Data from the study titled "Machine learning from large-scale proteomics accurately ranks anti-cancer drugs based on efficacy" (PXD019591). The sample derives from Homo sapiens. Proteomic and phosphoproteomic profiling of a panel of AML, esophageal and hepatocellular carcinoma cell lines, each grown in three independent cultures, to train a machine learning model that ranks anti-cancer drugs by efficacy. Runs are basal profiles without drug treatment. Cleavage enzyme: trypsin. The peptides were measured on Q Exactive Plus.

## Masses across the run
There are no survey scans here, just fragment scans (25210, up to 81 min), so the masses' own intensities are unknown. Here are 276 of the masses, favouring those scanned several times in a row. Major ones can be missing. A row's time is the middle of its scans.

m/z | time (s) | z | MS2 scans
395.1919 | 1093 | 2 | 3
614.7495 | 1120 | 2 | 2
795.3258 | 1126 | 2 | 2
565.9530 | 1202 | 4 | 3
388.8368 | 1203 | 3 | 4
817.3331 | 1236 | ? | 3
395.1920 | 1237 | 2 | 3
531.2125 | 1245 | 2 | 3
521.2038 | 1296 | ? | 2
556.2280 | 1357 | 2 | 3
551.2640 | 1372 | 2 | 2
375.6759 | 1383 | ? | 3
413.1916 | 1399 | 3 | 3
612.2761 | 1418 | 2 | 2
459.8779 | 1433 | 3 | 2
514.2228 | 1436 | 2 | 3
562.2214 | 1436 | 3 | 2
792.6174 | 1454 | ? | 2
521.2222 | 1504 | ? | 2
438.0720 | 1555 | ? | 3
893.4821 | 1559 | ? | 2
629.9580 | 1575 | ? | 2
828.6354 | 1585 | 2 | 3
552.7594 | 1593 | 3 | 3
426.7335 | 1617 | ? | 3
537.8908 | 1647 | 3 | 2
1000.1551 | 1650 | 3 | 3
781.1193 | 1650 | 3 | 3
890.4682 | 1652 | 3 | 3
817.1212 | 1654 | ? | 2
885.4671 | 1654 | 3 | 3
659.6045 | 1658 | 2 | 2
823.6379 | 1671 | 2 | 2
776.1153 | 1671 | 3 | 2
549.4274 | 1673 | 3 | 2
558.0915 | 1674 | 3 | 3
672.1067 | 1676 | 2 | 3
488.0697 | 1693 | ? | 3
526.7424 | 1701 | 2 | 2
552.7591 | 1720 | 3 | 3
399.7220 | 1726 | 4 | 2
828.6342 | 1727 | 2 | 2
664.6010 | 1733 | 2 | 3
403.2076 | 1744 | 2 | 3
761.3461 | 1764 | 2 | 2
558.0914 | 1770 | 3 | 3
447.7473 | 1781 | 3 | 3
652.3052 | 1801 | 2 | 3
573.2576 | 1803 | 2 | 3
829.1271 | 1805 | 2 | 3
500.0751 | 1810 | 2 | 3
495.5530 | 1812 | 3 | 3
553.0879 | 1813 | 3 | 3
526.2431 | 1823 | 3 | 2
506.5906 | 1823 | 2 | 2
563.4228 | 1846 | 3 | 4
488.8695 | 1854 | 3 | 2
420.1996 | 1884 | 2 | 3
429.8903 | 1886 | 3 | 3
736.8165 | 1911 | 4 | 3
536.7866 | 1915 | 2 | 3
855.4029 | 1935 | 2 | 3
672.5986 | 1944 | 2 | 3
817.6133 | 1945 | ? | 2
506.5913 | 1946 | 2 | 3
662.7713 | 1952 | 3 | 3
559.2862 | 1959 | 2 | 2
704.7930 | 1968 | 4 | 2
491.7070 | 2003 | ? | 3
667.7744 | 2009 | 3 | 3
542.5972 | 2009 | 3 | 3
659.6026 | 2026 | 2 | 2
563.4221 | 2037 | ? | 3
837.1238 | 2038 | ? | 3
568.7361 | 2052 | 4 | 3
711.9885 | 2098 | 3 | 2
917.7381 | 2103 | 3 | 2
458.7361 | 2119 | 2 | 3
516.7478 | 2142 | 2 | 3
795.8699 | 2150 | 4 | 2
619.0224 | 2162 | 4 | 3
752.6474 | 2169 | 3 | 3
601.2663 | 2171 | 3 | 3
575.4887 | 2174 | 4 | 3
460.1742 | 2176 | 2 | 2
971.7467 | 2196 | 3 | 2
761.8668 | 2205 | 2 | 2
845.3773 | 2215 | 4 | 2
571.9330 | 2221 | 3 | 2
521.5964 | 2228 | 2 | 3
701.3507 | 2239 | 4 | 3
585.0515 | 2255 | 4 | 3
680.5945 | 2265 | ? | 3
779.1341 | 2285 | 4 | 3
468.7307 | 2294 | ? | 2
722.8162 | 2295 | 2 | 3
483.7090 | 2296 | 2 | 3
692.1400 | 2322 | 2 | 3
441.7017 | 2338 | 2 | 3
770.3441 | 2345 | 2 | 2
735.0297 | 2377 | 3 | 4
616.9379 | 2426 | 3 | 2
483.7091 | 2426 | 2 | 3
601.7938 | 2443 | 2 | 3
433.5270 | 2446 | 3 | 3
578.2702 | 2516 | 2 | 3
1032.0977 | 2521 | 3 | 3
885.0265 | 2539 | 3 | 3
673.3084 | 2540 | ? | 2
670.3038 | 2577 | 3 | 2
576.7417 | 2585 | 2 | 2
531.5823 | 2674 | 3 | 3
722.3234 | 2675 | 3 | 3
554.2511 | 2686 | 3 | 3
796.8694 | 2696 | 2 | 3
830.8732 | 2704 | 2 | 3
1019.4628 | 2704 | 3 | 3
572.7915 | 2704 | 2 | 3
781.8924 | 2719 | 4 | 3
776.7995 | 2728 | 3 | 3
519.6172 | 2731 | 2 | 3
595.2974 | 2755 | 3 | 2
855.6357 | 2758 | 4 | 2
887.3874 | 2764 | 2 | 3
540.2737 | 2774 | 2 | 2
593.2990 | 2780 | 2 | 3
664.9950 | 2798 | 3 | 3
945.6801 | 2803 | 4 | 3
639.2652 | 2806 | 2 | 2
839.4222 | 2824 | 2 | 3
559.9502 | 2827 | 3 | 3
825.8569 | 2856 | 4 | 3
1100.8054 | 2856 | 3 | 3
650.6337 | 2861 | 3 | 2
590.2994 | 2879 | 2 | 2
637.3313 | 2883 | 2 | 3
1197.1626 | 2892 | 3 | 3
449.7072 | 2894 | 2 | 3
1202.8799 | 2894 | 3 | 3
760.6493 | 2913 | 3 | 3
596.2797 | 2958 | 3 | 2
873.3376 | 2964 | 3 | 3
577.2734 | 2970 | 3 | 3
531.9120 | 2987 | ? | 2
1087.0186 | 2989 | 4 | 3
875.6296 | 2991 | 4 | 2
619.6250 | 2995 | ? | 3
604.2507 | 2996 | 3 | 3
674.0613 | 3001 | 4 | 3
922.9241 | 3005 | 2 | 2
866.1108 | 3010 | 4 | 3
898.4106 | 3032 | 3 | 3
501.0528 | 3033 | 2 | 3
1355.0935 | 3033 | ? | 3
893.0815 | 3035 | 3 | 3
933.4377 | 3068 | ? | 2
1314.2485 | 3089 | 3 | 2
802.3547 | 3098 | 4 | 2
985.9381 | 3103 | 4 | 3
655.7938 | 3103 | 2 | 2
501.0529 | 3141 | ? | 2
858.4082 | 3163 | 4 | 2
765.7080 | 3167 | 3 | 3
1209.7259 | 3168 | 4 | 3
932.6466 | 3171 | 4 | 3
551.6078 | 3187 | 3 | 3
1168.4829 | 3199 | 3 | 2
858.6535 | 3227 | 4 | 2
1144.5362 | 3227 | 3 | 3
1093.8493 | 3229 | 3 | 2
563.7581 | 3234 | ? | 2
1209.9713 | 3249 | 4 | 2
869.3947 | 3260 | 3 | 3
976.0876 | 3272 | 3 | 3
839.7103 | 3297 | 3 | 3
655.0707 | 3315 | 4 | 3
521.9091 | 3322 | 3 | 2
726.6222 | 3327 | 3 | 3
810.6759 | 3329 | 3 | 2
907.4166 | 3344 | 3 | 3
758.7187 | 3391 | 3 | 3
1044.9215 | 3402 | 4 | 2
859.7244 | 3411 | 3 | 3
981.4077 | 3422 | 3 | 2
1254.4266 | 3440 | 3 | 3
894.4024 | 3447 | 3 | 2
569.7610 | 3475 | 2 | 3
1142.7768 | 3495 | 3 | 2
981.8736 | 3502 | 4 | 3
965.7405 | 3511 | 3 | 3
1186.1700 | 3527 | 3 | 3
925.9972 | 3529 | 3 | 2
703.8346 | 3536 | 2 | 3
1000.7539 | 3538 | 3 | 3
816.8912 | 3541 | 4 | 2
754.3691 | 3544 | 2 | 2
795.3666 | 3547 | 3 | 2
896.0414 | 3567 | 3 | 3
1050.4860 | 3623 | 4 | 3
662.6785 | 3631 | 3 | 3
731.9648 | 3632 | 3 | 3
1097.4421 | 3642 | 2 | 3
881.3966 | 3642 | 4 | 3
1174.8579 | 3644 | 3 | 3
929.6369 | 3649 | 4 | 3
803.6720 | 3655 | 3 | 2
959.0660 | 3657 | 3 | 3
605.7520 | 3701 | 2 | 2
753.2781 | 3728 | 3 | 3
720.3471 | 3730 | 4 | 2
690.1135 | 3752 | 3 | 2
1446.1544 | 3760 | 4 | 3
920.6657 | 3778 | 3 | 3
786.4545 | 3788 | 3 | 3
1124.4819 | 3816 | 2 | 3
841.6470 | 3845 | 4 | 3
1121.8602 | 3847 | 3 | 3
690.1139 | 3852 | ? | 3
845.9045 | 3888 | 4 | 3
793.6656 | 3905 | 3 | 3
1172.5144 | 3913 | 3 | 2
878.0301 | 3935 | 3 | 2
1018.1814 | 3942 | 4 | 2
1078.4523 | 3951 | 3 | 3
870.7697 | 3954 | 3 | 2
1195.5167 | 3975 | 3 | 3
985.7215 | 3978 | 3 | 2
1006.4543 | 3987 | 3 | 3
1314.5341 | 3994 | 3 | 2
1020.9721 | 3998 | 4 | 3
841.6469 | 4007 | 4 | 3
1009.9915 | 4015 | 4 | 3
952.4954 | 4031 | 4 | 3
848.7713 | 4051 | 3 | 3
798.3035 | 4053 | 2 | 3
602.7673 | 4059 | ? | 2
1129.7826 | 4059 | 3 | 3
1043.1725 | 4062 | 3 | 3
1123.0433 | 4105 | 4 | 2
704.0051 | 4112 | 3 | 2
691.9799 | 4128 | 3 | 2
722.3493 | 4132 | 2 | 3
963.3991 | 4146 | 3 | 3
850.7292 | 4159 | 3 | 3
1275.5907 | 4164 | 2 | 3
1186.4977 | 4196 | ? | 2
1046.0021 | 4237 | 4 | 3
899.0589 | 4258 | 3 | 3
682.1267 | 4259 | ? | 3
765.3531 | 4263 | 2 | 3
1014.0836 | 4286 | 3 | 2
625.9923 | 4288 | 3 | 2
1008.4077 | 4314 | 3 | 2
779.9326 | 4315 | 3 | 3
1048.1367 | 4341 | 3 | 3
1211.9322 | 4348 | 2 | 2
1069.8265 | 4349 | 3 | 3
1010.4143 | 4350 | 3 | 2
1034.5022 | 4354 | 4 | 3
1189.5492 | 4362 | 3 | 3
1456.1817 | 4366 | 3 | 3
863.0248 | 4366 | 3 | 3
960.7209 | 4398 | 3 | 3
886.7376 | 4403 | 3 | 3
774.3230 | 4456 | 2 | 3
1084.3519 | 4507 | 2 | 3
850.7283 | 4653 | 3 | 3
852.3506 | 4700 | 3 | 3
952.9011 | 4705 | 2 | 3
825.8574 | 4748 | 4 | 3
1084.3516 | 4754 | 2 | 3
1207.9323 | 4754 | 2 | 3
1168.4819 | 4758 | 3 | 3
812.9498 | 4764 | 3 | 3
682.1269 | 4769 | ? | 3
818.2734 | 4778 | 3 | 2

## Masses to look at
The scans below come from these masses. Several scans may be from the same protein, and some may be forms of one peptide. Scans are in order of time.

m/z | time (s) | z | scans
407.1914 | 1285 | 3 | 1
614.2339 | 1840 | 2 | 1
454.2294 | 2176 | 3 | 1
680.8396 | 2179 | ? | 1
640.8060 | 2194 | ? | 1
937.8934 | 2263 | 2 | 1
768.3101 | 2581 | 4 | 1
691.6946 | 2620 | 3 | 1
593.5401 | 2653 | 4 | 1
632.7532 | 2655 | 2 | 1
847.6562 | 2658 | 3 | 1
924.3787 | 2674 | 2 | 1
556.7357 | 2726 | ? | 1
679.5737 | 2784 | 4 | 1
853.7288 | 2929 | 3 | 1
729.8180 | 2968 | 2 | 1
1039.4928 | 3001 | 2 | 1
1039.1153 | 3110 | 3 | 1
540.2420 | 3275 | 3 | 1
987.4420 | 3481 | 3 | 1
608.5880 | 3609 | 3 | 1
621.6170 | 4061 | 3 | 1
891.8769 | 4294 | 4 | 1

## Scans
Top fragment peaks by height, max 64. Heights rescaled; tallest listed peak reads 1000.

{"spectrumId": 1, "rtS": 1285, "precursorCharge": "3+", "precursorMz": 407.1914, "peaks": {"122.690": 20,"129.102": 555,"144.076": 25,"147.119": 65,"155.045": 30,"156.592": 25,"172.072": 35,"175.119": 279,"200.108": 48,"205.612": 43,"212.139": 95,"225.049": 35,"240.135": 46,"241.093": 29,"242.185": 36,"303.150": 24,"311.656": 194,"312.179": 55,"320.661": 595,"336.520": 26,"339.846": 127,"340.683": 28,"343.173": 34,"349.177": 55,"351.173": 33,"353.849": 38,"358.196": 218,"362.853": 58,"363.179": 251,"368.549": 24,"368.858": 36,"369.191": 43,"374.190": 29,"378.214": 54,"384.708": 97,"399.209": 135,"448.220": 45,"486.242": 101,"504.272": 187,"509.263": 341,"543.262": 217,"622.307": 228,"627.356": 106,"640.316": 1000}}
Top hit: NGS[+79.9663]LKPGSSHR
Chance of being right: 99%
Annotation: y1 +R at 175.119, y2 +H at 312.179, y2²⁺ at 156.592, y3 +S at 399.209, y3²⁺ at 200.108, y4 +S at 486.242, y5 +G at 543.262, y6 +P at 640.316, y6²⁺ at 320.661, y7²⁺ +K at 384.708, b2 +NG at 172.072, y6-H2O at 622.307, y6-H2O²⁺ at 311.656, y10-H3PO4²⁺ at 504.272, b2-NH3 at 155.045, b3-H3PO4 at 241.093, a2 at 144.076, int LK at 242.185

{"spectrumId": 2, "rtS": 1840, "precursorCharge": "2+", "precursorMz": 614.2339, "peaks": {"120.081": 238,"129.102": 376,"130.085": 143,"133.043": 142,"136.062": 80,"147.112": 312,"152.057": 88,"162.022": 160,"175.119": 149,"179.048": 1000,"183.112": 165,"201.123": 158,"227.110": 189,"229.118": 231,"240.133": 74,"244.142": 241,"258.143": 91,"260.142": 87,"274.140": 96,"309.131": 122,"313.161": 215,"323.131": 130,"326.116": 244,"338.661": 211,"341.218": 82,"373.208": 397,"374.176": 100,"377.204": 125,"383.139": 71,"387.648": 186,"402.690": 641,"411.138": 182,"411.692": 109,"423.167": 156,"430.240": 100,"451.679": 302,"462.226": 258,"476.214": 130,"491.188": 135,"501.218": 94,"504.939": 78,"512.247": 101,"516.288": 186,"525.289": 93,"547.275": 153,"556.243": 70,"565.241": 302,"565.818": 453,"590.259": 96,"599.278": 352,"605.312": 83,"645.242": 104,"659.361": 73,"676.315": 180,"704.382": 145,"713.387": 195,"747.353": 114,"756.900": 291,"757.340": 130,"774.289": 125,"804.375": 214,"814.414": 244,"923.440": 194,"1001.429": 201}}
Top hit: SRS[+79.9663]PHEAGFC[+57.0215]
Chance of being right: 98%
Annotation: y1 +C[+57.0215] at 179.048, y2 +F at 326.116, y3 +G at 383.139, b2 +SR at 244.142, b3 +S[+79.9663] at 411.138, b5 +PH at 645.242, b5²⁺ at 323.131, b6 +E at 774.289, b6²⁺ at 387.648, b7²⁺ +A at 423.167, b8²⁺ +G at 451.679, b2-NH3 at 227.110, b3-H3PO4 at 313.161, b5-H3PO4 at 547.275, b5-H3PO4²⁺ at 274.140, b6-H3PO4 at 676.315, b6-H3PO4²⁺ at 338.661, b7-H3PO4 at 747.353, b7-H3PO4²⁺ at 374.176, b8-H3PO4 at 804.375, b8-H3PO4²⁺ at 402.690, p-H3PO4²⁺ at 565.241, imm F at 120.081, imm C(cam) at 133.043

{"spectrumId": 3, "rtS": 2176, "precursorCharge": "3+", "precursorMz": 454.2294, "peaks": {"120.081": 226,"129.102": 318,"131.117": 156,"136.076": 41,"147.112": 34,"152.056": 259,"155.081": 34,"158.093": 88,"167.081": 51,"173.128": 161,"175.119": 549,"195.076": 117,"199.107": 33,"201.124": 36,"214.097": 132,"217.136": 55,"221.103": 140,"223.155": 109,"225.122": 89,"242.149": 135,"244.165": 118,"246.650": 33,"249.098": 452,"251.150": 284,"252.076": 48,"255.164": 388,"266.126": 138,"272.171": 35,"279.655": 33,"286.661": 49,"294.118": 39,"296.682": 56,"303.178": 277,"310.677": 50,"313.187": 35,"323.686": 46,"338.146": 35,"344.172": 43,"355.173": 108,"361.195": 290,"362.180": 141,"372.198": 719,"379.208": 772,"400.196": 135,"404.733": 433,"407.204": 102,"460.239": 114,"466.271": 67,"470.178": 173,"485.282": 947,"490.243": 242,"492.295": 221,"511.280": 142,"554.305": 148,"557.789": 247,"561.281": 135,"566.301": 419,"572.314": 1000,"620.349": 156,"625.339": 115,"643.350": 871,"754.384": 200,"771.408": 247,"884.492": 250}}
Top hit: LQHLQASLS[+79.9663]QR
Chance of being right: 99%
Annotation: y1 +R at 175.119, y2 +Q at 303.178, y3 +S[+79.9663] at 470.178, b2 +LQ at 242.149, b3 +H at 379.208, b4 +L at 492.295, b4²⁺ at 246.650, b5 +Q at 620.349, b5²⁺ at 310.677, y1-NH3 at 158.093, y3-H3PO4 at 372.198, y4-H3PO4 at 485.282, y5-H3PO4 at 572.314, y5-H3PO4²⁺ at 286.661, y6-H3PO4 at 643.350, y7-H3PO4 at 771.408, y8-H3PO4 at 884.492, y9-H3PO4²⁺ at 511.280, b2-NH3 at 225.122, b3-H2O at 361.195, b3-NH3 at 362.180, int SL-CO at 173.128, int SL at 201.124, int HL-CO at 223.155, int HL at 251.150, int QH at 266.126, int LQA at 313.187

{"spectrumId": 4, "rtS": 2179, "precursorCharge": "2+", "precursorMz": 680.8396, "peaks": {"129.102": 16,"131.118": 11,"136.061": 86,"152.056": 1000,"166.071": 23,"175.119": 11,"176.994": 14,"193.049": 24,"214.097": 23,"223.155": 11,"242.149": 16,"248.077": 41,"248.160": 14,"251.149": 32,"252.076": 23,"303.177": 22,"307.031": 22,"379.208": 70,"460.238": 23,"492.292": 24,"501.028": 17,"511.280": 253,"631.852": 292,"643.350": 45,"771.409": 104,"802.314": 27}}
Top hit: LQHLQASLS[+79.9663]QR
Chance of being right: 50%
Also possible: LQHLQAS[+79.9663]LSQR (confidence 50%)
Positional isomers that this scan does not fully resolve.
Annotation, taking the likeliest candidate: y1 +R at 175.119, y2 +Q at 303.177, b2 +LQ at 242.149, b3 +H at 379.208, b4 +L at 492.292, y6-H3PO4 at 643.350, y7-H3PO4 at 771.409, y9-H3PO4²⁺ at 511.280, p-H3PO4²⁺ at 631.852

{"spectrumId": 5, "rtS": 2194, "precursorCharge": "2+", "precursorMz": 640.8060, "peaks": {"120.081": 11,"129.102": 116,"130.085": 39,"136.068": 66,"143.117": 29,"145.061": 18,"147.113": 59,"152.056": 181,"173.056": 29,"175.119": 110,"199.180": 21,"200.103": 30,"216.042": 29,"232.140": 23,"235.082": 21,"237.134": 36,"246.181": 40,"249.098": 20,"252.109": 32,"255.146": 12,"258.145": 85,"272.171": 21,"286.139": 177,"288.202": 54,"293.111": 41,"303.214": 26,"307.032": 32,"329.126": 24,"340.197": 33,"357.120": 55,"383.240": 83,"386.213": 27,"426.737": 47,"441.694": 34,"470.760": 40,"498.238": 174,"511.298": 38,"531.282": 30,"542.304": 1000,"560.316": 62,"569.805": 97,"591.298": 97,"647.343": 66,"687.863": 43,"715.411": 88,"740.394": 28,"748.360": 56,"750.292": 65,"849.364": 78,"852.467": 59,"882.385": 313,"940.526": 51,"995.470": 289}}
Top hit: DGILY[+79.9663]QQHVK
Chance of being right: 99%
Annotation: y1 +K at 147.113, y2 +V at 246.181, y3 +H at 383.240, y4 +Q at 511.298, y6 +Y[+79.9663]Q at 882.385, y6²⁺ at 441.694, y7 +L at 995.470, y7²⁺ at 498.238, b2 +DG at 173.056, b3 +I at 286.139, y1-H2O at 129.102, y1-NH3 at 130.085, a2 at 145.061, a3 at 258.145, imm Y(ph) at 216.042

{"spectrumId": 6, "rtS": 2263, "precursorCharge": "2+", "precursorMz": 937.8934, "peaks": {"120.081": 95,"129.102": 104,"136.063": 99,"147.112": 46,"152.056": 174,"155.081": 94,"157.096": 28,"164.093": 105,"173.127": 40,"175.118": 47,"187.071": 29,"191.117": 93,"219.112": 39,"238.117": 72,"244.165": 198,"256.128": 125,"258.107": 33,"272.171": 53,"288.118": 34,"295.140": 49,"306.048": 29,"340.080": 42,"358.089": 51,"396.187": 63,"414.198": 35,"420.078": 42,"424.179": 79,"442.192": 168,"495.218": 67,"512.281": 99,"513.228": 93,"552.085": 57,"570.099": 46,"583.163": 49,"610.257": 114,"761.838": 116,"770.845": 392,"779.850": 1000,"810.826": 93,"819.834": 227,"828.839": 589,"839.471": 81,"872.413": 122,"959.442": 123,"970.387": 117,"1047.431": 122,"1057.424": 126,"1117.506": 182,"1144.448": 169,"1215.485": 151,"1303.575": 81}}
Top hit: AFPGTGEASSGSTDAQS[+79.9663]PK
Chance of being right: 99%
Annotation: y1 +K at 147.112, y2 +P at 244.165, y5 +AQS[+79.9663] at 610.257, y9 at 970.387, y10 +S at 1057.424, y11 +S at 1144.448, y12 +A at 1215.485, y17²⁺ at 828.839, b2 +AF at 219.112, y1-H2O at 129.102, y5-H3PO4 at 512.281, y9-H3PO4 at 872.413, y10-H3PO4 at 959.442, y12-H3PO4 at 1117.506, y14-H3PO4 at 1303.575, y17-H3PO4²⁺ at 779.850, y17-H2O²⁺ at 819.834, a2 at 191.117, int PG at 155.081, int GE at 187.071, int PGT-H2O at 238.117, int PGT at 256.128, int GEA at 258.107, int TGE at 288.118, int PGTGE at 442.192, int PGTGEA at 513.228, imm F at 120.081

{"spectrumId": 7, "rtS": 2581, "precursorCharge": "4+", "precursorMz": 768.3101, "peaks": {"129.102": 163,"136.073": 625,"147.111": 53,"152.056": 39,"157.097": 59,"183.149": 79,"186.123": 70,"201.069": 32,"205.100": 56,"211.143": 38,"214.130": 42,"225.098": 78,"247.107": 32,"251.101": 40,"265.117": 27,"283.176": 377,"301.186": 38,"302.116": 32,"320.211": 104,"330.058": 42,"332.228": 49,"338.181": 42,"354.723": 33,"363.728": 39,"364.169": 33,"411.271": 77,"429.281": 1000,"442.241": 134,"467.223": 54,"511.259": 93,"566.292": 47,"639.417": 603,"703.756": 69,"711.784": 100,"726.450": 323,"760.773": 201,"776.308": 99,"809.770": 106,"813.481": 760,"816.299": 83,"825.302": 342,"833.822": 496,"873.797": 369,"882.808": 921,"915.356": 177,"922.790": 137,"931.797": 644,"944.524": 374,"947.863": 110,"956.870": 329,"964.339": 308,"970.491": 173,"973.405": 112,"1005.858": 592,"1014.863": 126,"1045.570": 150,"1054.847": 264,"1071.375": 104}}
Top hit: GRLDS[+79.9663]SEMDHS[+79.9663]ENEDYTMSSPLPGKK
Chance of being right: 70%
Also possible: GRLDSS[+79.9663]EMDHS[+79.9663]ENEDYTMSSPLPGKK (confidence 25%)
Positional isomers that this scan does not fully resolve.
Annotation, taking the likeliest candidate: y1 +K at 147.111, y3 +GK at 332.228, y4 +P at 429.281, y6 +PL at 639.417, y6²⁺ at 320.211, y7 +S at 726.450, y7²⁺ at 363.728, y8 +S at 813.481, y9 +M at 944.524, y10 +T at 1045.570, b2 +GR at 214.130, b4 +LD at 442.241, b7 +S[+79.9663]SE at 825.302, b9 +MD at 1071.375, b13²⁺ at 809.770, b15²⁺ +ED at 931.797, y1-H2O at 129.102, y4-H2O at 411.271, y7-H2O²⁺ at 354.723, b5-H3PO4 at 511.259, b7-H3PO4²⁺ at 364.169, b9-H3PO4 at 973.405, b12-H3PO4²⁺ at 703.756, b13-H3PO4²⁺ at 760.773, b15-H3PO4²⁺ at 882.808, b15-H2O²⁺ at 922.790, b16-H3PO4²⁺ at 964.339, b17-H3PO4²⁺ at 1014.863, b17-H2O²⁺ at 1054.847, int PL-CO at 183.149, int GK at 186.123, int PL at 211.143, int YT-H2O at 247.107, int YT at 265.117, int PGK at 283.176, imm Y at 136.073

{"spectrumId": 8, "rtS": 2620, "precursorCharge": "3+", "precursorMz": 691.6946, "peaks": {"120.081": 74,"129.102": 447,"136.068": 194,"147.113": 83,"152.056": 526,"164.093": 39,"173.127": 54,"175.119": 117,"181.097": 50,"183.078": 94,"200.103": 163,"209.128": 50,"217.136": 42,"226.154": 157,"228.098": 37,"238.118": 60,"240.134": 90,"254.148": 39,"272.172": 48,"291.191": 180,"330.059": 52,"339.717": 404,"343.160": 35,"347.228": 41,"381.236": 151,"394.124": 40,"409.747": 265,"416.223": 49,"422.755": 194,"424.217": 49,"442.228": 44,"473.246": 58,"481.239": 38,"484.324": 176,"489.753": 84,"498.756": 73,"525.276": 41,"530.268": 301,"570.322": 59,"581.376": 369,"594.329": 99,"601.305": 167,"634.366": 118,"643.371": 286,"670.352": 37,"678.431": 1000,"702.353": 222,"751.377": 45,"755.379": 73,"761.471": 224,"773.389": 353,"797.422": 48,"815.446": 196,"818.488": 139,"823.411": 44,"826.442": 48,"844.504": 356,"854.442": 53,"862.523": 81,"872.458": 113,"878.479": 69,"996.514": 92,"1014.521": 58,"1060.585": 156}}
Top hit: AQKPTGSVGSTVTT[+79.9663]PPPLVR
Chance of being right: 90%
Annotation: y1 +R at 175.119, y4 +PLV at 484.324, y5 +P at 581.376, y5²⁺ at 291.191, y6 +P at 678.431, y6²⁺ at 339.717, b2 +AQ at 200.103, b7 at 670.352, b9 +VG at 826.442, b11 +ST at 1014.521, y7-H3PO4 at 761.471, y7-H3PO4²⁺ at 381.236, b2-NH3 at 183.078, b11-H2O at 996.514, b11-H2O²⁺ at 498.756, int PTGS at 343.160, int PTGSV at 442.228

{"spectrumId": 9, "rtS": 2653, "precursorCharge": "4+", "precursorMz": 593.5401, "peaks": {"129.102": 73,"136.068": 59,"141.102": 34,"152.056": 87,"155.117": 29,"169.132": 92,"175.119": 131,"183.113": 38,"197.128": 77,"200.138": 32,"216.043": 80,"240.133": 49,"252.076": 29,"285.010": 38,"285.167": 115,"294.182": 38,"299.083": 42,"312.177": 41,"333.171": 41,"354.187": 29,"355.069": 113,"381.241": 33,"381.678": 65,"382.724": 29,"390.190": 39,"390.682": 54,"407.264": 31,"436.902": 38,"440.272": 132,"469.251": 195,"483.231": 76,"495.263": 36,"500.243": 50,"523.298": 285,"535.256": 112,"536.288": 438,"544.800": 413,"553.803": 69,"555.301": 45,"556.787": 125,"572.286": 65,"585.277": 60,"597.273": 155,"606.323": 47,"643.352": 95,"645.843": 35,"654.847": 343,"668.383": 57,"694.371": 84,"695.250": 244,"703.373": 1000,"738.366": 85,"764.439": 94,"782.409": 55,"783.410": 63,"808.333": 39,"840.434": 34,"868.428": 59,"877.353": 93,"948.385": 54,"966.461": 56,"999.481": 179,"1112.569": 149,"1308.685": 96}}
Top hit: RQS[+79.9663]ENISAPPVLSEDIDKHR
Chance of being right: 99%
Annotation: y1 +R at 175.119, y2 +H at 312.177, y3 +K at 440.272, y4 +D at 555.301, y5 +I at 668.383, y6 +D at 783.410, y8 +SE at 999.481, y8²⁺ at 500.243, y9 +L at 1112.569, y9²⁺ at 556.787, y10²⁺ +V at 606.323, y11 +P at 1308.685, y11²⁺ at 654.847, y11³⁺ at 436.902, y12²⁺ +P at 703.373, y12³⁺ at 469.251, y14²⁺ +SA at 782.409, b2 +RQ at 285.167, b5 +S[+79.9663]EN at 695.250, b6 +I at 808.333, y11-H2O²⁺ at 645.843, y12-H2O²⁺ at 694.371, b3-H3PO4 at 354.187, b4-H3PO4 at 483.231, b5-H3PO4 at 597.273, b7-H2O at 877.353, b8-H3PO4 at 868.428, b8-H2O at 948.385, int PV-CO at 169.132, int PV at 197.128, int PPV at 294.182, int PPVL at 407.264

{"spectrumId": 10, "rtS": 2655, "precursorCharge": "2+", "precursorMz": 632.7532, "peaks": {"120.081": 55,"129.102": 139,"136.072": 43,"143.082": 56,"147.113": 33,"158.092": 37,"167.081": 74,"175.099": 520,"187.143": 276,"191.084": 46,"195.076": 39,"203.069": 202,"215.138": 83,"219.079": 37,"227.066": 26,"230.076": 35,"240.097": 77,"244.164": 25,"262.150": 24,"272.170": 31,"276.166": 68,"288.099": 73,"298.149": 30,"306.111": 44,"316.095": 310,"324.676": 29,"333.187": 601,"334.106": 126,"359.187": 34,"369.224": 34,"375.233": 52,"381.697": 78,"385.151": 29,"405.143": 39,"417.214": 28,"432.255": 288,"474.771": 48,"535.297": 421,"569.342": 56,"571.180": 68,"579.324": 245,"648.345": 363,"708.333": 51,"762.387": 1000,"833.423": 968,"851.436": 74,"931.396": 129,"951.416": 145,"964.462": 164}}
Top hit: DSMANS[+79.9663]FVGTR
Chance of being right: 99%
Annotation: y2 +TR at 276.166, y3 +G at 333.187, y4 +V at 432.255, y5 +F at 579.324, y8 +ANS[+79.9663] at 931.396, b3 +DSM at 334.106, b4 +A at 405.143, y1-NH3 at 158.092, y6-H3PO4 at 648.345, y6-H3PO4²⁺ at 324.676, y7-H3PO4 at 762.387, y7-H3PO4²⁺ at 381.697, y8-H3PO4 at 833.423, y8-H3PO4²⁺ at 417.214, y9-H3PO4 at 964.462, b3-H2O at 316.095, a3 at 306.111, int SM-CO at 191.084, int SM at 219.079, imm F at 120.081

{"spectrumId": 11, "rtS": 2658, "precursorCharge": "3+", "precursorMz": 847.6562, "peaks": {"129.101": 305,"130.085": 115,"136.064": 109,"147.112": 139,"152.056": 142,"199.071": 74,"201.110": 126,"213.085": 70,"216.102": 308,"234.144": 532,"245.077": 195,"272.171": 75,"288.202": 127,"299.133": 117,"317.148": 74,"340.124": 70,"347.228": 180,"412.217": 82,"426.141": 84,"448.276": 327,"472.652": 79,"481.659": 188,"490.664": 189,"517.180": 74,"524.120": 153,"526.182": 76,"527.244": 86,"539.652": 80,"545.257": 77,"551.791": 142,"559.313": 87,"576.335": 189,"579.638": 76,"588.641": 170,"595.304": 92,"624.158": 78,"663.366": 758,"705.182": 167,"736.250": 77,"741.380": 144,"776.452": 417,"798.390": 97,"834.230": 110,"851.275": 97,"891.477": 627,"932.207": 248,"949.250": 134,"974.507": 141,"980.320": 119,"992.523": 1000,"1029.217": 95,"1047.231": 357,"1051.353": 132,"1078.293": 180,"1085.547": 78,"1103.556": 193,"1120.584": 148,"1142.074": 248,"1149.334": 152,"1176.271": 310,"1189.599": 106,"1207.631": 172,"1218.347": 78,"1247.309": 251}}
Top hit: DSHS[+79.9663]S[+79.9663]EEDEASSQTDLSQTISK
Chance of being right: 90%
Also possible: DS[+79.9663]HSS[+79.9663]EEDEASSQTDLSQTISK (confidence 5%); DS[+79.9663]HS[+79.9663]SEEDEASSQTDLSQTISK (confidence 5%)
Positional isomers that this scan does not fully resolve.
Annotation, taking the likeliest candidate: y1 +K at 147.112, y2 +S at 234.144, y3 +I at 347.228, y4 +T at 448.276, y5 +Q at 576.335, y6 +S at 663.366, y7 +L at 776.452, y8 +D at 891.477, y9 +T at 992.523, y10 +Q at 1120.584, b3 +DSH at 340.124, b7 at 932.207, b8 +D at 1047.231, b8²⁺ at 524.120, b9 +E at 1176.271, b9²⁺ at 588.641, b10 +A at 1247.309, b10²⁺ at 624.158, y1-H2O at 129.101, y1-NH3 at 130.085, y5-NH3 at 559.313, y9-H2O at 974.507, y10-NH3 at 1103.556, y10-H2O²⁺ at 551.791, y11-H2O at 1189.599, y11-H2O²⁺ at 595.304, b6-H3PO4 at 705.182, b7-H3PO4 at 834.230, b8-H3PO4 at 949.250, b8-H2O at 1029.217, b9-H3PO4 at 1078.293, b9-H3PO4²⁺ at 539.652, b9-H2O²⁺ at 579.638, b10-H3PO4 at 1149.334, int ED at 245.077

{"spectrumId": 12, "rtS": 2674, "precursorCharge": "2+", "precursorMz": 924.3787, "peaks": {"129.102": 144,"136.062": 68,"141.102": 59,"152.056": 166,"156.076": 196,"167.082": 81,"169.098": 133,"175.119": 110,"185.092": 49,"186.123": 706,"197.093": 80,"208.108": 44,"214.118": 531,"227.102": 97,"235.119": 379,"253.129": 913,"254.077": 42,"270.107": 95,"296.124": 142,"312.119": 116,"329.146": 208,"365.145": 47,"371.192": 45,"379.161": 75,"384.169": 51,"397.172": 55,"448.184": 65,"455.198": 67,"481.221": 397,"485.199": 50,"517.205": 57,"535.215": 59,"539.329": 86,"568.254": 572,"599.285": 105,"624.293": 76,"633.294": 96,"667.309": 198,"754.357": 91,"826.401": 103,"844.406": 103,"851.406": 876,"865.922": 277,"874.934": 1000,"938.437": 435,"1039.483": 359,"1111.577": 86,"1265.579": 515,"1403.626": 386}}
Top hit: NVDSS[+79.9663]PETSPSVSPMPH
Chance of being right: 80%
Also possible: NVDS[+79.9663]SPETSPSVSPMPH (confidence 15%)
Positional isomers that this scan does not fully resolve.
Annotation, taking the likeliest candidate: y1 +H at 156.076, y2 +P at 253.129, y3 +M at 384.169, y4 +P at 481.221, y5 +S at 568.254, y7 +SV at 754.357, y8 +P at 851.406, y9 +S at 938.437, y10 +T at 1039.483, y12 +PE at 1265.579, y12²⁺ at 633.294, b2 +NV at 214.118, b3 +D at 329.146, y2-H2O at 235.119, y12-H2O²⁺ at 624.293, b2-NH3 at 197.093, b3-NH3 at 312.119, b5-H3PO4 at 485.199, a2 at 186.123, int SP-H2O at 167.082, int SP at 185.092, int PE at 227.102, int SPSV at 371.192, int PSVSPM at 599.285

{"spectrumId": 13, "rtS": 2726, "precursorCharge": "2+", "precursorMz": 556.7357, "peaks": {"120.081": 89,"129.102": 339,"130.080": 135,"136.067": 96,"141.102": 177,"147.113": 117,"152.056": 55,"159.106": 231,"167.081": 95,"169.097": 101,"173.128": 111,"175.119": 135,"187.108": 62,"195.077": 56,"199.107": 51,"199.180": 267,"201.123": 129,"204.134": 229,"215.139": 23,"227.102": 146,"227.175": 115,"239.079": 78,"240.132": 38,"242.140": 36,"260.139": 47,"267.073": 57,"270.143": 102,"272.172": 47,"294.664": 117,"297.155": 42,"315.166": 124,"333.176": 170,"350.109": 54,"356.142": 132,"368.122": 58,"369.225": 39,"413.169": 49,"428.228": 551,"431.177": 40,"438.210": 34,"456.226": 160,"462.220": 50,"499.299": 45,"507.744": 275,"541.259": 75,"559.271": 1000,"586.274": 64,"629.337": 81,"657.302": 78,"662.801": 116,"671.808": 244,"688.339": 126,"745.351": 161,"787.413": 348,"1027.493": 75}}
Top hit: S[+79.9663]VTWPEEGK
Chance of being right: 98%
Annotation: y1 +K at 147.113, y2 +G at 204.134, y3 +E at 333.176, y4 +E at 462.220, y5 +P at 559.271, y6 +W at 745.351, b2 +S[+79.9663]V at 267.073, b3 +T at 368.122, y1-H2O at 129.102, y2-NH3 at 187.108, y3-H2O at 315.166, y5-H2O at 541.259, b2-H3PO4 at 169.097, b3-H3PO4 at 270.143, b3-H2O at 350.109, b4-H3PO4 at 456.226, a2 at 239.079, p-H3PO4²⁺ at 507.744, int PEE at 356.142, int PEEG at 413.169

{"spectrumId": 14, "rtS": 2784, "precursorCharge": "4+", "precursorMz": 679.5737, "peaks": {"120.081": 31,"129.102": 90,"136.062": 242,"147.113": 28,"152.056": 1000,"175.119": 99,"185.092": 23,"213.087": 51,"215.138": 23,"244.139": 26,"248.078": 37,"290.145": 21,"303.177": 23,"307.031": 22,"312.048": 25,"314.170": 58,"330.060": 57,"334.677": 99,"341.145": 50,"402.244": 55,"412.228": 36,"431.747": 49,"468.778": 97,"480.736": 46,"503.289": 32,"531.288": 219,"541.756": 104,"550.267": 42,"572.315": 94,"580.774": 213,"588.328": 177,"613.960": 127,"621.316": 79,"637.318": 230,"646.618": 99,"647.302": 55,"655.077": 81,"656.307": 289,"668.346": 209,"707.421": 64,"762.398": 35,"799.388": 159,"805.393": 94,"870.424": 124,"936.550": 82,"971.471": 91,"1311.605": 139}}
Top hit: RSS[+79.9663]VLVTHAELMPDQTAMHEVQR
Chance of being right: 85%
Also possible: RS[+79.9663]SVLVTHAELMPDQTAMHEVQR (confidence 10%)
Positional isomers that this scan does not fully resolve.
Annotation, taking the likeliest candidate: y1 +R at 175.119, y2 +Q at 303.177, y3 +V at 402.244, y4 +E at 531.288, y5 +H at 668.346, y5²⁺ at 334.677, y6 +M at 799.388, y7 +A at 870.424, y8 +T at 971.471, y9²⁺ +Q at 550.267, y11 +PD at 1311.605, y11²⁺ at 656.307, b2 +RS at 244.139, b8²⁺ at 480.736, b10²⁺ +AE at 580.774, b11²⁺ +L at 637.318, y9-NH3²⁺ at 541.756, y11-H2O²⁺ at 647.302, b4-H3PO4 at 412.228, b7-H2O at 805.393, b8-H3PO4²⁺ at 431.747, b11-H3PO4²⁺ at 588.328, p-H3PO4⁴⁺ at 655.077, int PD-CO at 185.092, int PD at 213.087, int AEL at 314.170, int PDQ at 341.145

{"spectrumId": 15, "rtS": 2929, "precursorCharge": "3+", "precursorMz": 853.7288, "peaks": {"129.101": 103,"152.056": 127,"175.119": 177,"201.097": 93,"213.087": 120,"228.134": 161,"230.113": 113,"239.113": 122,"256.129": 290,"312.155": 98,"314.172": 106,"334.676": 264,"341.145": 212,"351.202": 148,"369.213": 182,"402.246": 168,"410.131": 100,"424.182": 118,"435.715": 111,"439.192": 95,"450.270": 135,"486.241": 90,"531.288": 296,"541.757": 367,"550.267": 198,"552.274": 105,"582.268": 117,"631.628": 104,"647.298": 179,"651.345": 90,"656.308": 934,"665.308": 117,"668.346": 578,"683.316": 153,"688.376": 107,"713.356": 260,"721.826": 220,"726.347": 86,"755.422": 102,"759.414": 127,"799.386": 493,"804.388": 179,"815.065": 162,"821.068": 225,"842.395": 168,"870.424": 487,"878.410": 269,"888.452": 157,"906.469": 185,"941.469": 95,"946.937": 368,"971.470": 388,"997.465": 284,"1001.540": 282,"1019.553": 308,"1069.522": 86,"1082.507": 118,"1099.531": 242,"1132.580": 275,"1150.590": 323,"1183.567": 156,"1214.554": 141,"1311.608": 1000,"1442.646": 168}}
Relative to scan 14, this peptide measures about 156.10 Da lighter. Recurring here: scan 14's y5, y5²⁺, y6, y7, y8, y9²⁺, y11 and y11²⁺.
Top hit: SS[+79.9663]VLVTHAELMPDQTAMHEVQR
Chance of being right: 75%
Also possible: S[+79.9663]SVLVTHAELMPDQTAMHEVQR (confidence 20%)
Positional isomers that this scan does not fully resolve.
Annotation, taking the likeliest candidate: y1 +R at 175.119, y3 +VQ at 402.246, y4 +E at 531.288, y5 +H at 668.346, y5²⁺ at 334.676, y6 +M at 799.386, y7 +A at 870.424, y7²⁺ at 435.715, y8 +T at 971.470, y8²⁺ at 486.241, y9 +Q at 1099.531, y9²⁺ at 550.267, y10 +D at 1214.554, y11 +P at 1311.608, y11²⁺ at 656.308, y12 +M at 1442.646, y12²⁺ at 721.826, y15²⁺ +AEL at 878.410, y16²⁺ +H at 946.937, y17²⁺ +T at 997.465, y9-NH3 at 1082.507, y9-NH3²⁺ at 541.757, y11-H2O²⁺ at 647.298, b3-H3PO4 at 256.129, b4-H3PO4 at 369.213, b9-H3PO4 at 906.469, b10-H3PO4 at 1019.553, b11-H3PO4 at 1150.590, p-H3PO4³⁺ at 821.068, int PD at 213.087, int VQ at 228.134, int QT at 230.113, int TH at 239.113, int AEL at 314.172, int PDQ at 341.145, int THAE at 439.192

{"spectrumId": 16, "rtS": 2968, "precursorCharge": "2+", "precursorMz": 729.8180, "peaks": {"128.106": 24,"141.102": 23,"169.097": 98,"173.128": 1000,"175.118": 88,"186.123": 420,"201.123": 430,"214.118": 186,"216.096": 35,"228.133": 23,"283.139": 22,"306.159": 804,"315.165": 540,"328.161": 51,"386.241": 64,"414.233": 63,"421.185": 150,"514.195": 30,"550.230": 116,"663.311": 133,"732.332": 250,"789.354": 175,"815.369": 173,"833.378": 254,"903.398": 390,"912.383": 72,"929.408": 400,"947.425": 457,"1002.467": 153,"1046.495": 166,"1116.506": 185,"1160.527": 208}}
Top hit: SINVNTS[+79.9663]LEDMR
Chance of being right: 95%
Annotation: y1 +R at 175.118, y2 +M at 306.159, y3 +D at 421.185, y4 +E at 550.230, y5 +L at 663.311, b2 +SI at 201.123, b3 +N at 315.165, b4 +V at 414.233, y6-H3PO4 at 732.332, y7-H3PO4 at 833.378, y8-H3PO4 at 947.425, y8-H2O²⁺ at 514.195, y9-H3PO4 at 1046.495, y10-H3PO4 at 1160.527, a2 at 173.128, a4 at 386.241, int NV-CO at 186.123, int NV at 214.118, int NT at 216.096, int IN at 228.133, int NVN at 328.161

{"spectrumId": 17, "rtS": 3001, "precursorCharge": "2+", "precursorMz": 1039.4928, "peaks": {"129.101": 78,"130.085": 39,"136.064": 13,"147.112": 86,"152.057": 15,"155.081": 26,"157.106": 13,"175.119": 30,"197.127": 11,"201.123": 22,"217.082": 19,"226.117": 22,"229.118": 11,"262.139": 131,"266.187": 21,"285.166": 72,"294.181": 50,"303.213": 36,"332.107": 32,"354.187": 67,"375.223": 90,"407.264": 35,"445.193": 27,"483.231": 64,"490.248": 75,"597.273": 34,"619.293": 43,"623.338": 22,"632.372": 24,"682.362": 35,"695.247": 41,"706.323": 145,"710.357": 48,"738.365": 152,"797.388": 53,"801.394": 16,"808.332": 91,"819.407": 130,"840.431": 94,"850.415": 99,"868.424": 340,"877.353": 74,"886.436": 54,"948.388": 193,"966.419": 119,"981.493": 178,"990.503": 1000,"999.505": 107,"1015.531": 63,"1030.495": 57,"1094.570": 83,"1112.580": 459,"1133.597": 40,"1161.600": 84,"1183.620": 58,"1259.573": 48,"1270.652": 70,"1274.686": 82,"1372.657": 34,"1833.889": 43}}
Compared with scan 9, this peptide measures about 293.16 Da lighter. Recurring here: that scan's b2, b5 and b6. Shifted by that mass: scan 9's y3 to 147.112 (y1 here), y4 to 262.139 (y2 here), y5 to 375.223 (y3 here), y6 to 490.248 (y4 here), y8 to 706.323 (y6 here).
Top hit: RQS[+79.9663]ENISAPPVLSEDIDK
Chance of being right: 99%
Annotation: y1 +K at 147.112, y2 +D at 262.139, y3 +I at 375.223, y4 +D at 490.248, y5 +E at 619.293, y6 +S at 706.323, y7 +L at 819.407, y9 +PV at 1015.531, y10 +P at 1112.580, y11 +A at 1183.620, y12 +S at 1270.652, b2 +RQ at 285.166, b5 +S[+79.9663]EN at 695.247, b6 +I at 808.332, b11 at 1259.573, b12 +L at 1372.657, y1-H2O at 129.101, y1-NH3 at 130.085, y7-H2O at 801.394, y10-H2O at 1094.570, b3-H3PO4 at 354.187, b4-H3PO4 at 483.231, b5-H3PO4 at 597.273, b6-H3PO4 at 710.357, b7-H3PO4 at 797.388, b7-H2O at 877.353, b8-H3PO4 at 868.424, b8-H2O at 948.388, b11-H3PO4 at 1161.600, b12-H3PO4 at 1274.686, b17-H3PO4 at 1833.889, p-H3PO4²⁺ at 990.503, p-H2O²⁺ at 1030.495, int PV at 197.127, int IS at 201.123, int SE at 217.082, int DI at 229.118, int PPV at 294.181, int SED at 332.107, int PPVL at 407.264, int LSED at 445.193, int PPVLSE at 623.338

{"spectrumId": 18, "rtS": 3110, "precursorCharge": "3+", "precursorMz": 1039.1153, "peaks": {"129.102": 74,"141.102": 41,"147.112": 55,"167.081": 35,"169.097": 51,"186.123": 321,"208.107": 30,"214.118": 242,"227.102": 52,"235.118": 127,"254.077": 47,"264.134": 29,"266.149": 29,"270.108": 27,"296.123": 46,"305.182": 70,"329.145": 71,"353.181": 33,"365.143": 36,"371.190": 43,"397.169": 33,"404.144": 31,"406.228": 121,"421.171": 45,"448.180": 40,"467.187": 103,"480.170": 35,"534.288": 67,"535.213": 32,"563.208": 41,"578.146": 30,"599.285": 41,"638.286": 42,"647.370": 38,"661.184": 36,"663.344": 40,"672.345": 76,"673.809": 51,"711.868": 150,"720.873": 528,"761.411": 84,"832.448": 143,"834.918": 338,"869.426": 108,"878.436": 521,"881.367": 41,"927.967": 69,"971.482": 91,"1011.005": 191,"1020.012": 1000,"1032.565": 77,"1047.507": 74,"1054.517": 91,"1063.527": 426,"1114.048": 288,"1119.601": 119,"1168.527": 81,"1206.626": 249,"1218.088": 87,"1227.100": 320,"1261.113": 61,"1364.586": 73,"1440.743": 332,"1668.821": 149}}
Top hit: NVDS[+79.9663]S[+79.9663]PETSPSVSPMPHSSSIANLQTASK
Chance of being right: 95%
Annotation: y1 +K at 147.112, y3 +AS at 305.182, y4 +T at 406.228, y5 +Q at 534.288, y6 +L at 647.370, y7 +N at 761.411, y8 +A at 832.448, y10 +SI at 1032.565, y11 +S at 1119.601, y12 +S at 1206.626, y13²⁺ +H at 672.345, y14 +P at 1440.743, y14²⁺ at 720.873, y16 +PM at 1668.821, y16²⁺ at 834.918, y17²⁺ +S at 878.436, y18²⁺ +V at 927.967, y19²⁺ +S at 971.482, y20²⁺ +P at 1020.012, y21²⁺ +S at 1063.527, y22²⁺ +T at 1114.048, y24²⁺ +PE at 1227.100, b2 +NV at 214.118, b3 +D at 329.145, y1-H2O at 129.102, y13-H2O²⁺ at 663.344, y14-H2O²⁺ at 711.868, y17-H2O²⁺ at 869.426, y20-H2O²⁺ at 1011.005, y21-H2O²⁺ at 1054.517, y24-H2O²⁺ at 1218.088, a2 at 186.123, int PE at 227.102, int PH at 235.118, int SPSV at 371.190, int PSVSPM at 599.285

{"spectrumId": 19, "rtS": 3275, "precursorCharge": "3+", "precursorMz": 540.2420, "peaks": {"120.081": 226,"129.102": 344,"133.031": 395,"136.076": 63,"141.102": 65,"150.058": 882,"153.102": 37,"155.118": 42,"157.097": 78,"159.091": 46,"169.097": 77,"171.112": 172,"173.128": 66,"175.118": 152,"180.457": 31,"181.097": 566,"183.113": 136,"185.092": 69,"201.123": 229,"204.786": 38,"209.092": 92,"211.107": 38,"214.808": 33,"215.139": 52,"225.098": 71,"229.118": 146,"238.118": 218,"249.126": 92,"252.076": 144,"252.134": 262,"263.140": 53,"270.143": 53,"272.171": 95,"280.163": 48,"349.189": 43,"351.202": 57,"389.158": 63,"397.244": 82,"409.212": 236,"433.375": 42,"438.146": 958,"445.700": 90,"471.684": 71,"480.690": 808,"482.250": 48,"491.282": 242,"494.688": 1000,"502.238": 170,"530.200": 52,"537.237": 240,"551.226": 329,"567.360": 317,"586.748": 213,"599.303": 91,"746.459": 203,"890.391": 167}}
Top hit: SHS[+79.9663]THMNILAPTVM
Chance of being right: 65%
Also possible: SHST[+79.9663]HMNILAPTVM (confidence 25%); S[+79.9663]HSTHMNILAPTVM (confidence 10%)
Positional isomers that this scan does not fully resolve.
Annotation, taking the likeliest candidate: y1 +M at 150.058, y2 +V at 249.126, b2 +SH at 225.098, b7²⁺ at 438.146, b8²⁺ +I at 494.688, b9²⁺ +L at 551.226, b10²⁺ +A at 586.748, b7-H3PO4²⁺ at 389.158, b8-H3PO4 at 890.391, b8-H3PO4²⁺ at 445.700, b9-H3PO4²⁺ at 502.238, int APT-H2O at 252.134, int APT at 270.143

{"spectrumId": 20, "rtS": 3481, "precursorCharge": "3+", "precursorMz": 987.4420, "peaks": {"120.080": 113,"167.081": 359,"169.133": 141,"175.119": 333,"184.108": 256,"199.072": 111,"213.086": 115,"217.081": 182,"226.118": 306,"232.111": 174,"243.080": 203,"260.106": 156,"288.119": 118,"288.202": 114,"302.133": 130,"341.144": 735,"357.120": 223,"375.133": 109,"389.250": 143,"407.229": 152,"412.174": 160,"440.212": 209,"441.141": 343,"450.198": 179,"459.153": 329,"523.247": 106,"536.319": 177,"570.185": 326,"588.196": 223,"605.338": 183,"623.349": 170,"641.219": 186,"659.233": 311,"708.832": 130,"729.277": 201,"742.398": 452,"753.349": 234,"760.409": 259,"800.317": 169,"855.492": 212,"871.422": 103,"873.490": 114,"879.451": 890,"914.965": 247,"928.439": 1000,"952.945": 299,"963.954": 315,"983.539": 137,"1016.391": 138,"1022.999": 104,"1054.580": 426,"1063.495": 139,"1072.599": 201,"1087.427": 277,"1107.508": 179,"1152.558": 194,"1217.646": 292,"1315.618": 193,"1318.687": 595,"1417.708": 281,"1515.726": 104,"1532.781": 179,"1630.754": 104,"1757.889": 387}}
Top hit: QMDTEAAASEAPQDVTYAQLHS[+79.9663]FTLR
Chance of being right: 99%
Annotation: y1 +R at 175.119, y2 +L at 288.202, y3 +T at 389.250, y4 +F at 536.319, y9 at 1152.558, y10 +Y at 1315.618, y11²⁺ +T at 708.832, y12 +V at 1515.726, y13 +D at 1630.754, y15²⁺ +PQ at 928.439, y16²⁺ +A at 963.954, y19²⁺ +ASE at 1107.508, b2 +QM at 260.106, b3 +D at 375.133, y5-H3PO4 at 605.338, y6-H3PO4 at 742.398, y6-NH3²⁺ at 412.174, y8-H3PO4 at 983.539, y8-H2O at 1063.495, y9-H3PO4 at 1054.580, y10-H3PO4 at 1217.646, y11-H3PO4 at 1318.687, y13-H3PO4 at 1532.781, y15-H3PO4 at 1757.889, y15-H3PO4²⁺ at 879.451, y16-H3PO4²⁺ at 914.965, y18-H3PO4²⁺ at 1022.999, b2-NH3 at 243.080, b3-H2O at 357.120, b4-NH3 at 459.153, b5-NH3 at 588.196, b6-NH3 at 659.233, b7-H2O at 729.277, b8-H2O at 800.317, b10-H2O at 1016.391, b11-H2O at 1087.427, a2 at 232.111, int DT-H2O at 199.072, int DT at 217.081, int PQ at 226.118, int ASE at 288.119, int TEA at 302.133, int PQD at 341.144, int PQDV at 440.212, imm F at 120.080

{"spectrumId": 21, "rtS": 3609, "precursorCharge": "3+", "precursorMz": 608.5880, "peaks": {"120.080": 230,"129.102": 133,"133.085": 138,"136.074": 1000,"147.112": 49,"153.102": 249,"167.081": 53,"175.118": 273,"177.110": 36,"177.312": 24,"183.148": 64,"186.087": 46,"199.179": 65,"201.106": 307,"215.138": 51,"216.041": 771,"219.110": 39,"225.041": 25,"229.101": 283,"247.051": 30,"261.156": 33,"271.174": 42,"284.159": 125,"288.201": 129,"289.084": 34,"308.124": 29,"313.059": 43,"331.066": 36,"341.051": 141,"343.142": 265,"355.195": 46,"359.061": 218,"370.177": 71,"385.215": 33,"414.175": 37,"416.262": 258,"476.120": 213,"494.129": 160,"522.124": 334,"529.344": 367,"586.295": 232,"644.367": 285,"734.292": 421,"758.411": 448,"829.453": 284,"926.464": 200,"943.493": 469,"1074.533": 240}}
Top hit: Y[+79.9663]DYMPMNANDLQLR
Chance of being right: 70%
Also possible: YDY[+79.9663]MPMNANDLQLR (confidence 25%)
Positional isomers that this scan does not fully resolve.
Annotation, taking the likeliest candidate: y1 +R at 175.118, y2 +L at 288.201, y3 +Q at 416.262, y4 +L at 529.344, y5 +D at 644.367, y6 +N at 758.411, y7 +A at 829.453, y8 +N at 943.493, y9 +M at 1074.533, y10²⁺ +P at 586.295, b2 +Y[+79.9663]D at 359.061, b3 +Y at 522.124, y2-NH3 at 271.174, y8-NH3 at 926.464, b2-H2O at 341.051, a1 at 216.041, a2 at 331.066, a3 at 494.129, int NA at 186.087, int MP-CO at 201.106, int MP at 229.101, int PMN at 343.142, int PMNA at 414.175, imm Y at 136.074

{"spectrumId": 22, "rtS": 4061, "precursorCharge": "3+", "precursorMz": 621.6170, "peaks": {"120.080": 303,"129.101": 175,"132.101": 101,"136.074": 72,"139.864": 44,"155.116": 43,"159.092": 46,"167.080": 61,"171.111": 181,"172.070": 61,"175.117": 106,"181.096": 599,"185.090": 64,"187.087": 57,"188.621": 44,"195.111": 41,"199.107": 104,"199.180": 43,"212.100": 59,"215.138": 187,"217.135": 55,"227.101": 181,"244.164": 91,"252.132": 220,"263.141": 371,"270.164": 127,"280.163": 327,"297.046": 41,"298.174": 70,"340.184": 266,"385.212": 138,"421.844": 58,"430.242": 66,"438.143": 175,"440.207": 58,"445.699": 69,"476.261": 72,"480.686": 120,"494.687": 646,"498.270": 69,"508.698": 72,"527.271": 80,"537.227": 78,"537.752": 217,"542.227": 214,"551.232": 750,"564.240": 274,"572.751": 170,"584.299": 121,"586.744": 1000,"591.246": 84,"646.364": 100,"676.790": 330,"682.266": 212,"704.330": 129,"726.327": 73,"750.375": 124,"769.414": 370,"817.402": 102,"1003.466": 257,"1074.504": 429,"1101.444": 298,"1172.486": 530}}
Top hit: S[+79.9663]HSTHMNILAPTVMMI
Chance of being right: 70%
Also possible: SHS[+79.9663]THMNILAPTVMMI (confidence 15%); SHST[+79.9663]HMNILAPTVMMI (confidence 5%)
Positional isomers that this scan does not fully resolve.
Annotation, taking the likeliest candidate: y1 +I at 132.101, y2 +M at 263.141, b7²⁺ at 438.143, b8²⁺ +I at 494.687, b9 +L at 1101.444, b9²⁺ at 551.232, b10 +A at 1172.486, b10²⁺ at 586.744, b8-H3PO4²⁺ at 445.699, b9-H3PO4 at 1003.466, b9-H2O²⁺ at 542.227, b10-H3PO4 at 1074.504, b10-H3PO4²⁺ at 537.752, b12-H2O²⁺ at 676.790, b13-H2O²⁺ at 726.327, int PT-CO at 171.111, int PT-H2O at 181.096, int PT at 199.107, int PTV-H2O at 280.163, int PTV at 298.174

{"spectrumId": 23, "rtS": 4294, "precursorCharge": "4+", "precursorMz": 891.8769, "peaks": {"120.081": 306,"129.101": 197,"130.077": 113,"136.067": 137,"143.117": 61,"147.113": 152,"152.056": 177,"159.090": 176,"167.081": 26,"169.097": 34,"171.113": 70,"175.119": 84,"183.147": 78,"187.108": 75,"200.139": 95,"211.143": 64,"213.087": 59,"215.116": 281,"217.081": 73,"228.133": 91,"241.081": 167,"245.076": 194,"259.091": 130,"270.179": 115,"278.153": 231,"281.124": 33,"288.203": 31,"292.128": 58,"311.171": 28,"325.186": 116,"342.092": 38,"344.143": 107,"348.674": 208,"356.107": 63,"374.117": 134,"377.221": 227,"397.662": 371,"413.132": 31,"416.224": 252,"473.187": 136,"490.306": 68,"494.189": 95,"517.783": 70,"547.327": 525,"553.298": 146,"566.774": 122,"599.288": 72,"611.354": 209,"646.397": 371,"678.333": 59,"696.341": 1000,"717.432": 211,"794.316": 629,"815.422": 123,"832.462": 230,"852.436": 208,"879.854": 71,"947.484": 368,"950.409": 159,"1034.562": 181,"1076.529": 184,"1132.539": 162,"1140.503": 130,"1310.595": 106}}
Top hit: VDEEPLNLDWGEDHDS[+79.9663]ALDEEEDDAVGLVMK
Chance of being right: 90%
Annotation: y1 +K at 147.113, y2 +M at 278.153, y3 +V at 377.221, y4 +L at 490.306, y5 +G at 547.327, y6 +V at 646.397, y7 +A at 717.432, y8 +D at 832.462, y9 +D at 947.484, y10 +E at 1076.529, b3 +VDE at 344.143, b4 +E at 473.187, y1-H2O at 129.101, a2 at 187.108, int AVG at 228.133, int VGL at 270.179, int PLN at 325.186, int DEE-H2O at 356.107, int DEE at 374.117, int PLNLD at 553.298, imm W at 159.090

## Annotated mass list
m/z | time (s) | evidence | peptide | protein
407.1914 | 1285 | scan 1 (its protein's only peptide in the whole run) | NGS[+79.9663]LKPGSSHR | BTK (rests on one peptide)
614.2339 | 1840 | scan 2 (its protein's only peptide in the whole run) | SRS[+79.9663]PHEAGFC[+57.0215] | RBM12 (rests on one peptide)
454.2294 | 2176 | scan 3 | LQHLQASLS[+79.9663]QR | RECQL4
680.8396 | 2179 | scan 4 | LQHLQASLS[+79.9663]QR (site uncertain) | RECQL4
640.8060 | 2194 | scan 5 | DGILY[+79.9663]QQHVK | DOK3
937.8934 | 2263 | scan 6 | AFPGTGEASSGSTDAQS[+79.9663]PK | DOK3
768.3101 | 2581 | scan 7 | GRLDS[+79.9663]SEMDHS[+79.9663]ENEDYTMSSPLPGKK (site uncertain) | PDS5B
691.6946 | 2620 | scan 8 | AQKPTGSVGSTVTT[+79.9663]PPPLVR | GATAD2A
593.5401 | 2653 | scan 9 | RQS[+79.9663]ENISAPPVLSEDIDKHR | DMXL2
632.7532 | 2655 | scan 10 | DSMANS[+79.9663]FVGTR | MAP2K2 (or a close relative)
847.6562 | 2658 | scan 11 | DSHS[+79.9663]S[+79.9663]EEDEASSQTDLSQTISK (site uncertain) | TOR1AIP1
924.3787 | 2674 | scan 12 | NVDSS[+79.9663]PETSPSVSPMPH (site uncertain) | DMXL2
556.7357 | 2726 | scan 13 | S[+79.9663]VTWPEEGK | PPP1R10
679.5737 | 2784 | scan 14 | RSS[+79.9663]VLVTHAELMPDQTAMHEVQR (site uncertain) | DMXL2
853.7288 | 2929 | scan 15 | SS[+79.9663]VLVTHAELMPDQTAMHEVQR (site uncertain) | DMXL2
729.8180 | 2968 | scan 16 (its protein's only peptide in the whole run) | SINVNTS[+79.9663]LEDMR | SLC26A6 (rests on one peptide)
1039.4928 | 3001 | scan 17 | RQS[+79.9663]ENISAPPVLSEDIDK | DMXL2
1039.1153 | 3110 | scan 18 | NVDS[+79.9663]S[+79.9663]PETSPSVSPMPHSSSIANLQTASK | DMXL2
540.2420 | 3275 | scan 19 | SHS[+79.9663]THMNILAPTVM (site uncertain) | DMXL2
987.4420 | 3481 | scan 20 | QMDTEAAASEAPQDVTYAQLHS[+79.9663]FTLR | LILRB4
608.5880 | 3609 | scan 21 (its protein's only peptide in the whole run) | Y[+79.9663]DYMPMNANDLQLR (site uncertain) | BTK (rests on one peptide)
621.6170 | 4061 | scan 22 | S[+79.9663]HSTHMNILAPTVMMI (site uncertain) | DMXL2
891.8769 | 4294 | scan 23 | VDEEPLNLDWGEDHDS[+79.9663]ALDEEEDDAVGLVMK | DMXL2

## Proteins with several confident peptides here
- Scans 1 and 21: 2 peptides of Tyrosine-protein kinase BTK (BTK, Q06187). These scans cover residues 172-182 and 223-236 of its 659 residues.
- Scans 5 and 6: 2 peptides of Docking protein 3 (DOK3, Q7L591). These scans cover residues 66-75 and 178-196 of its 496 residues.
- Scans 9, 12, 14, 15, 17, 18, 19, 22 and 23: 9 peptides of DmX-like protein 2 (DMXL2, Q8TDJ6). These scans cover residues 324-346, 598-613, 941-969, 1969-1999 and 2397-2416 of its 3036 residues.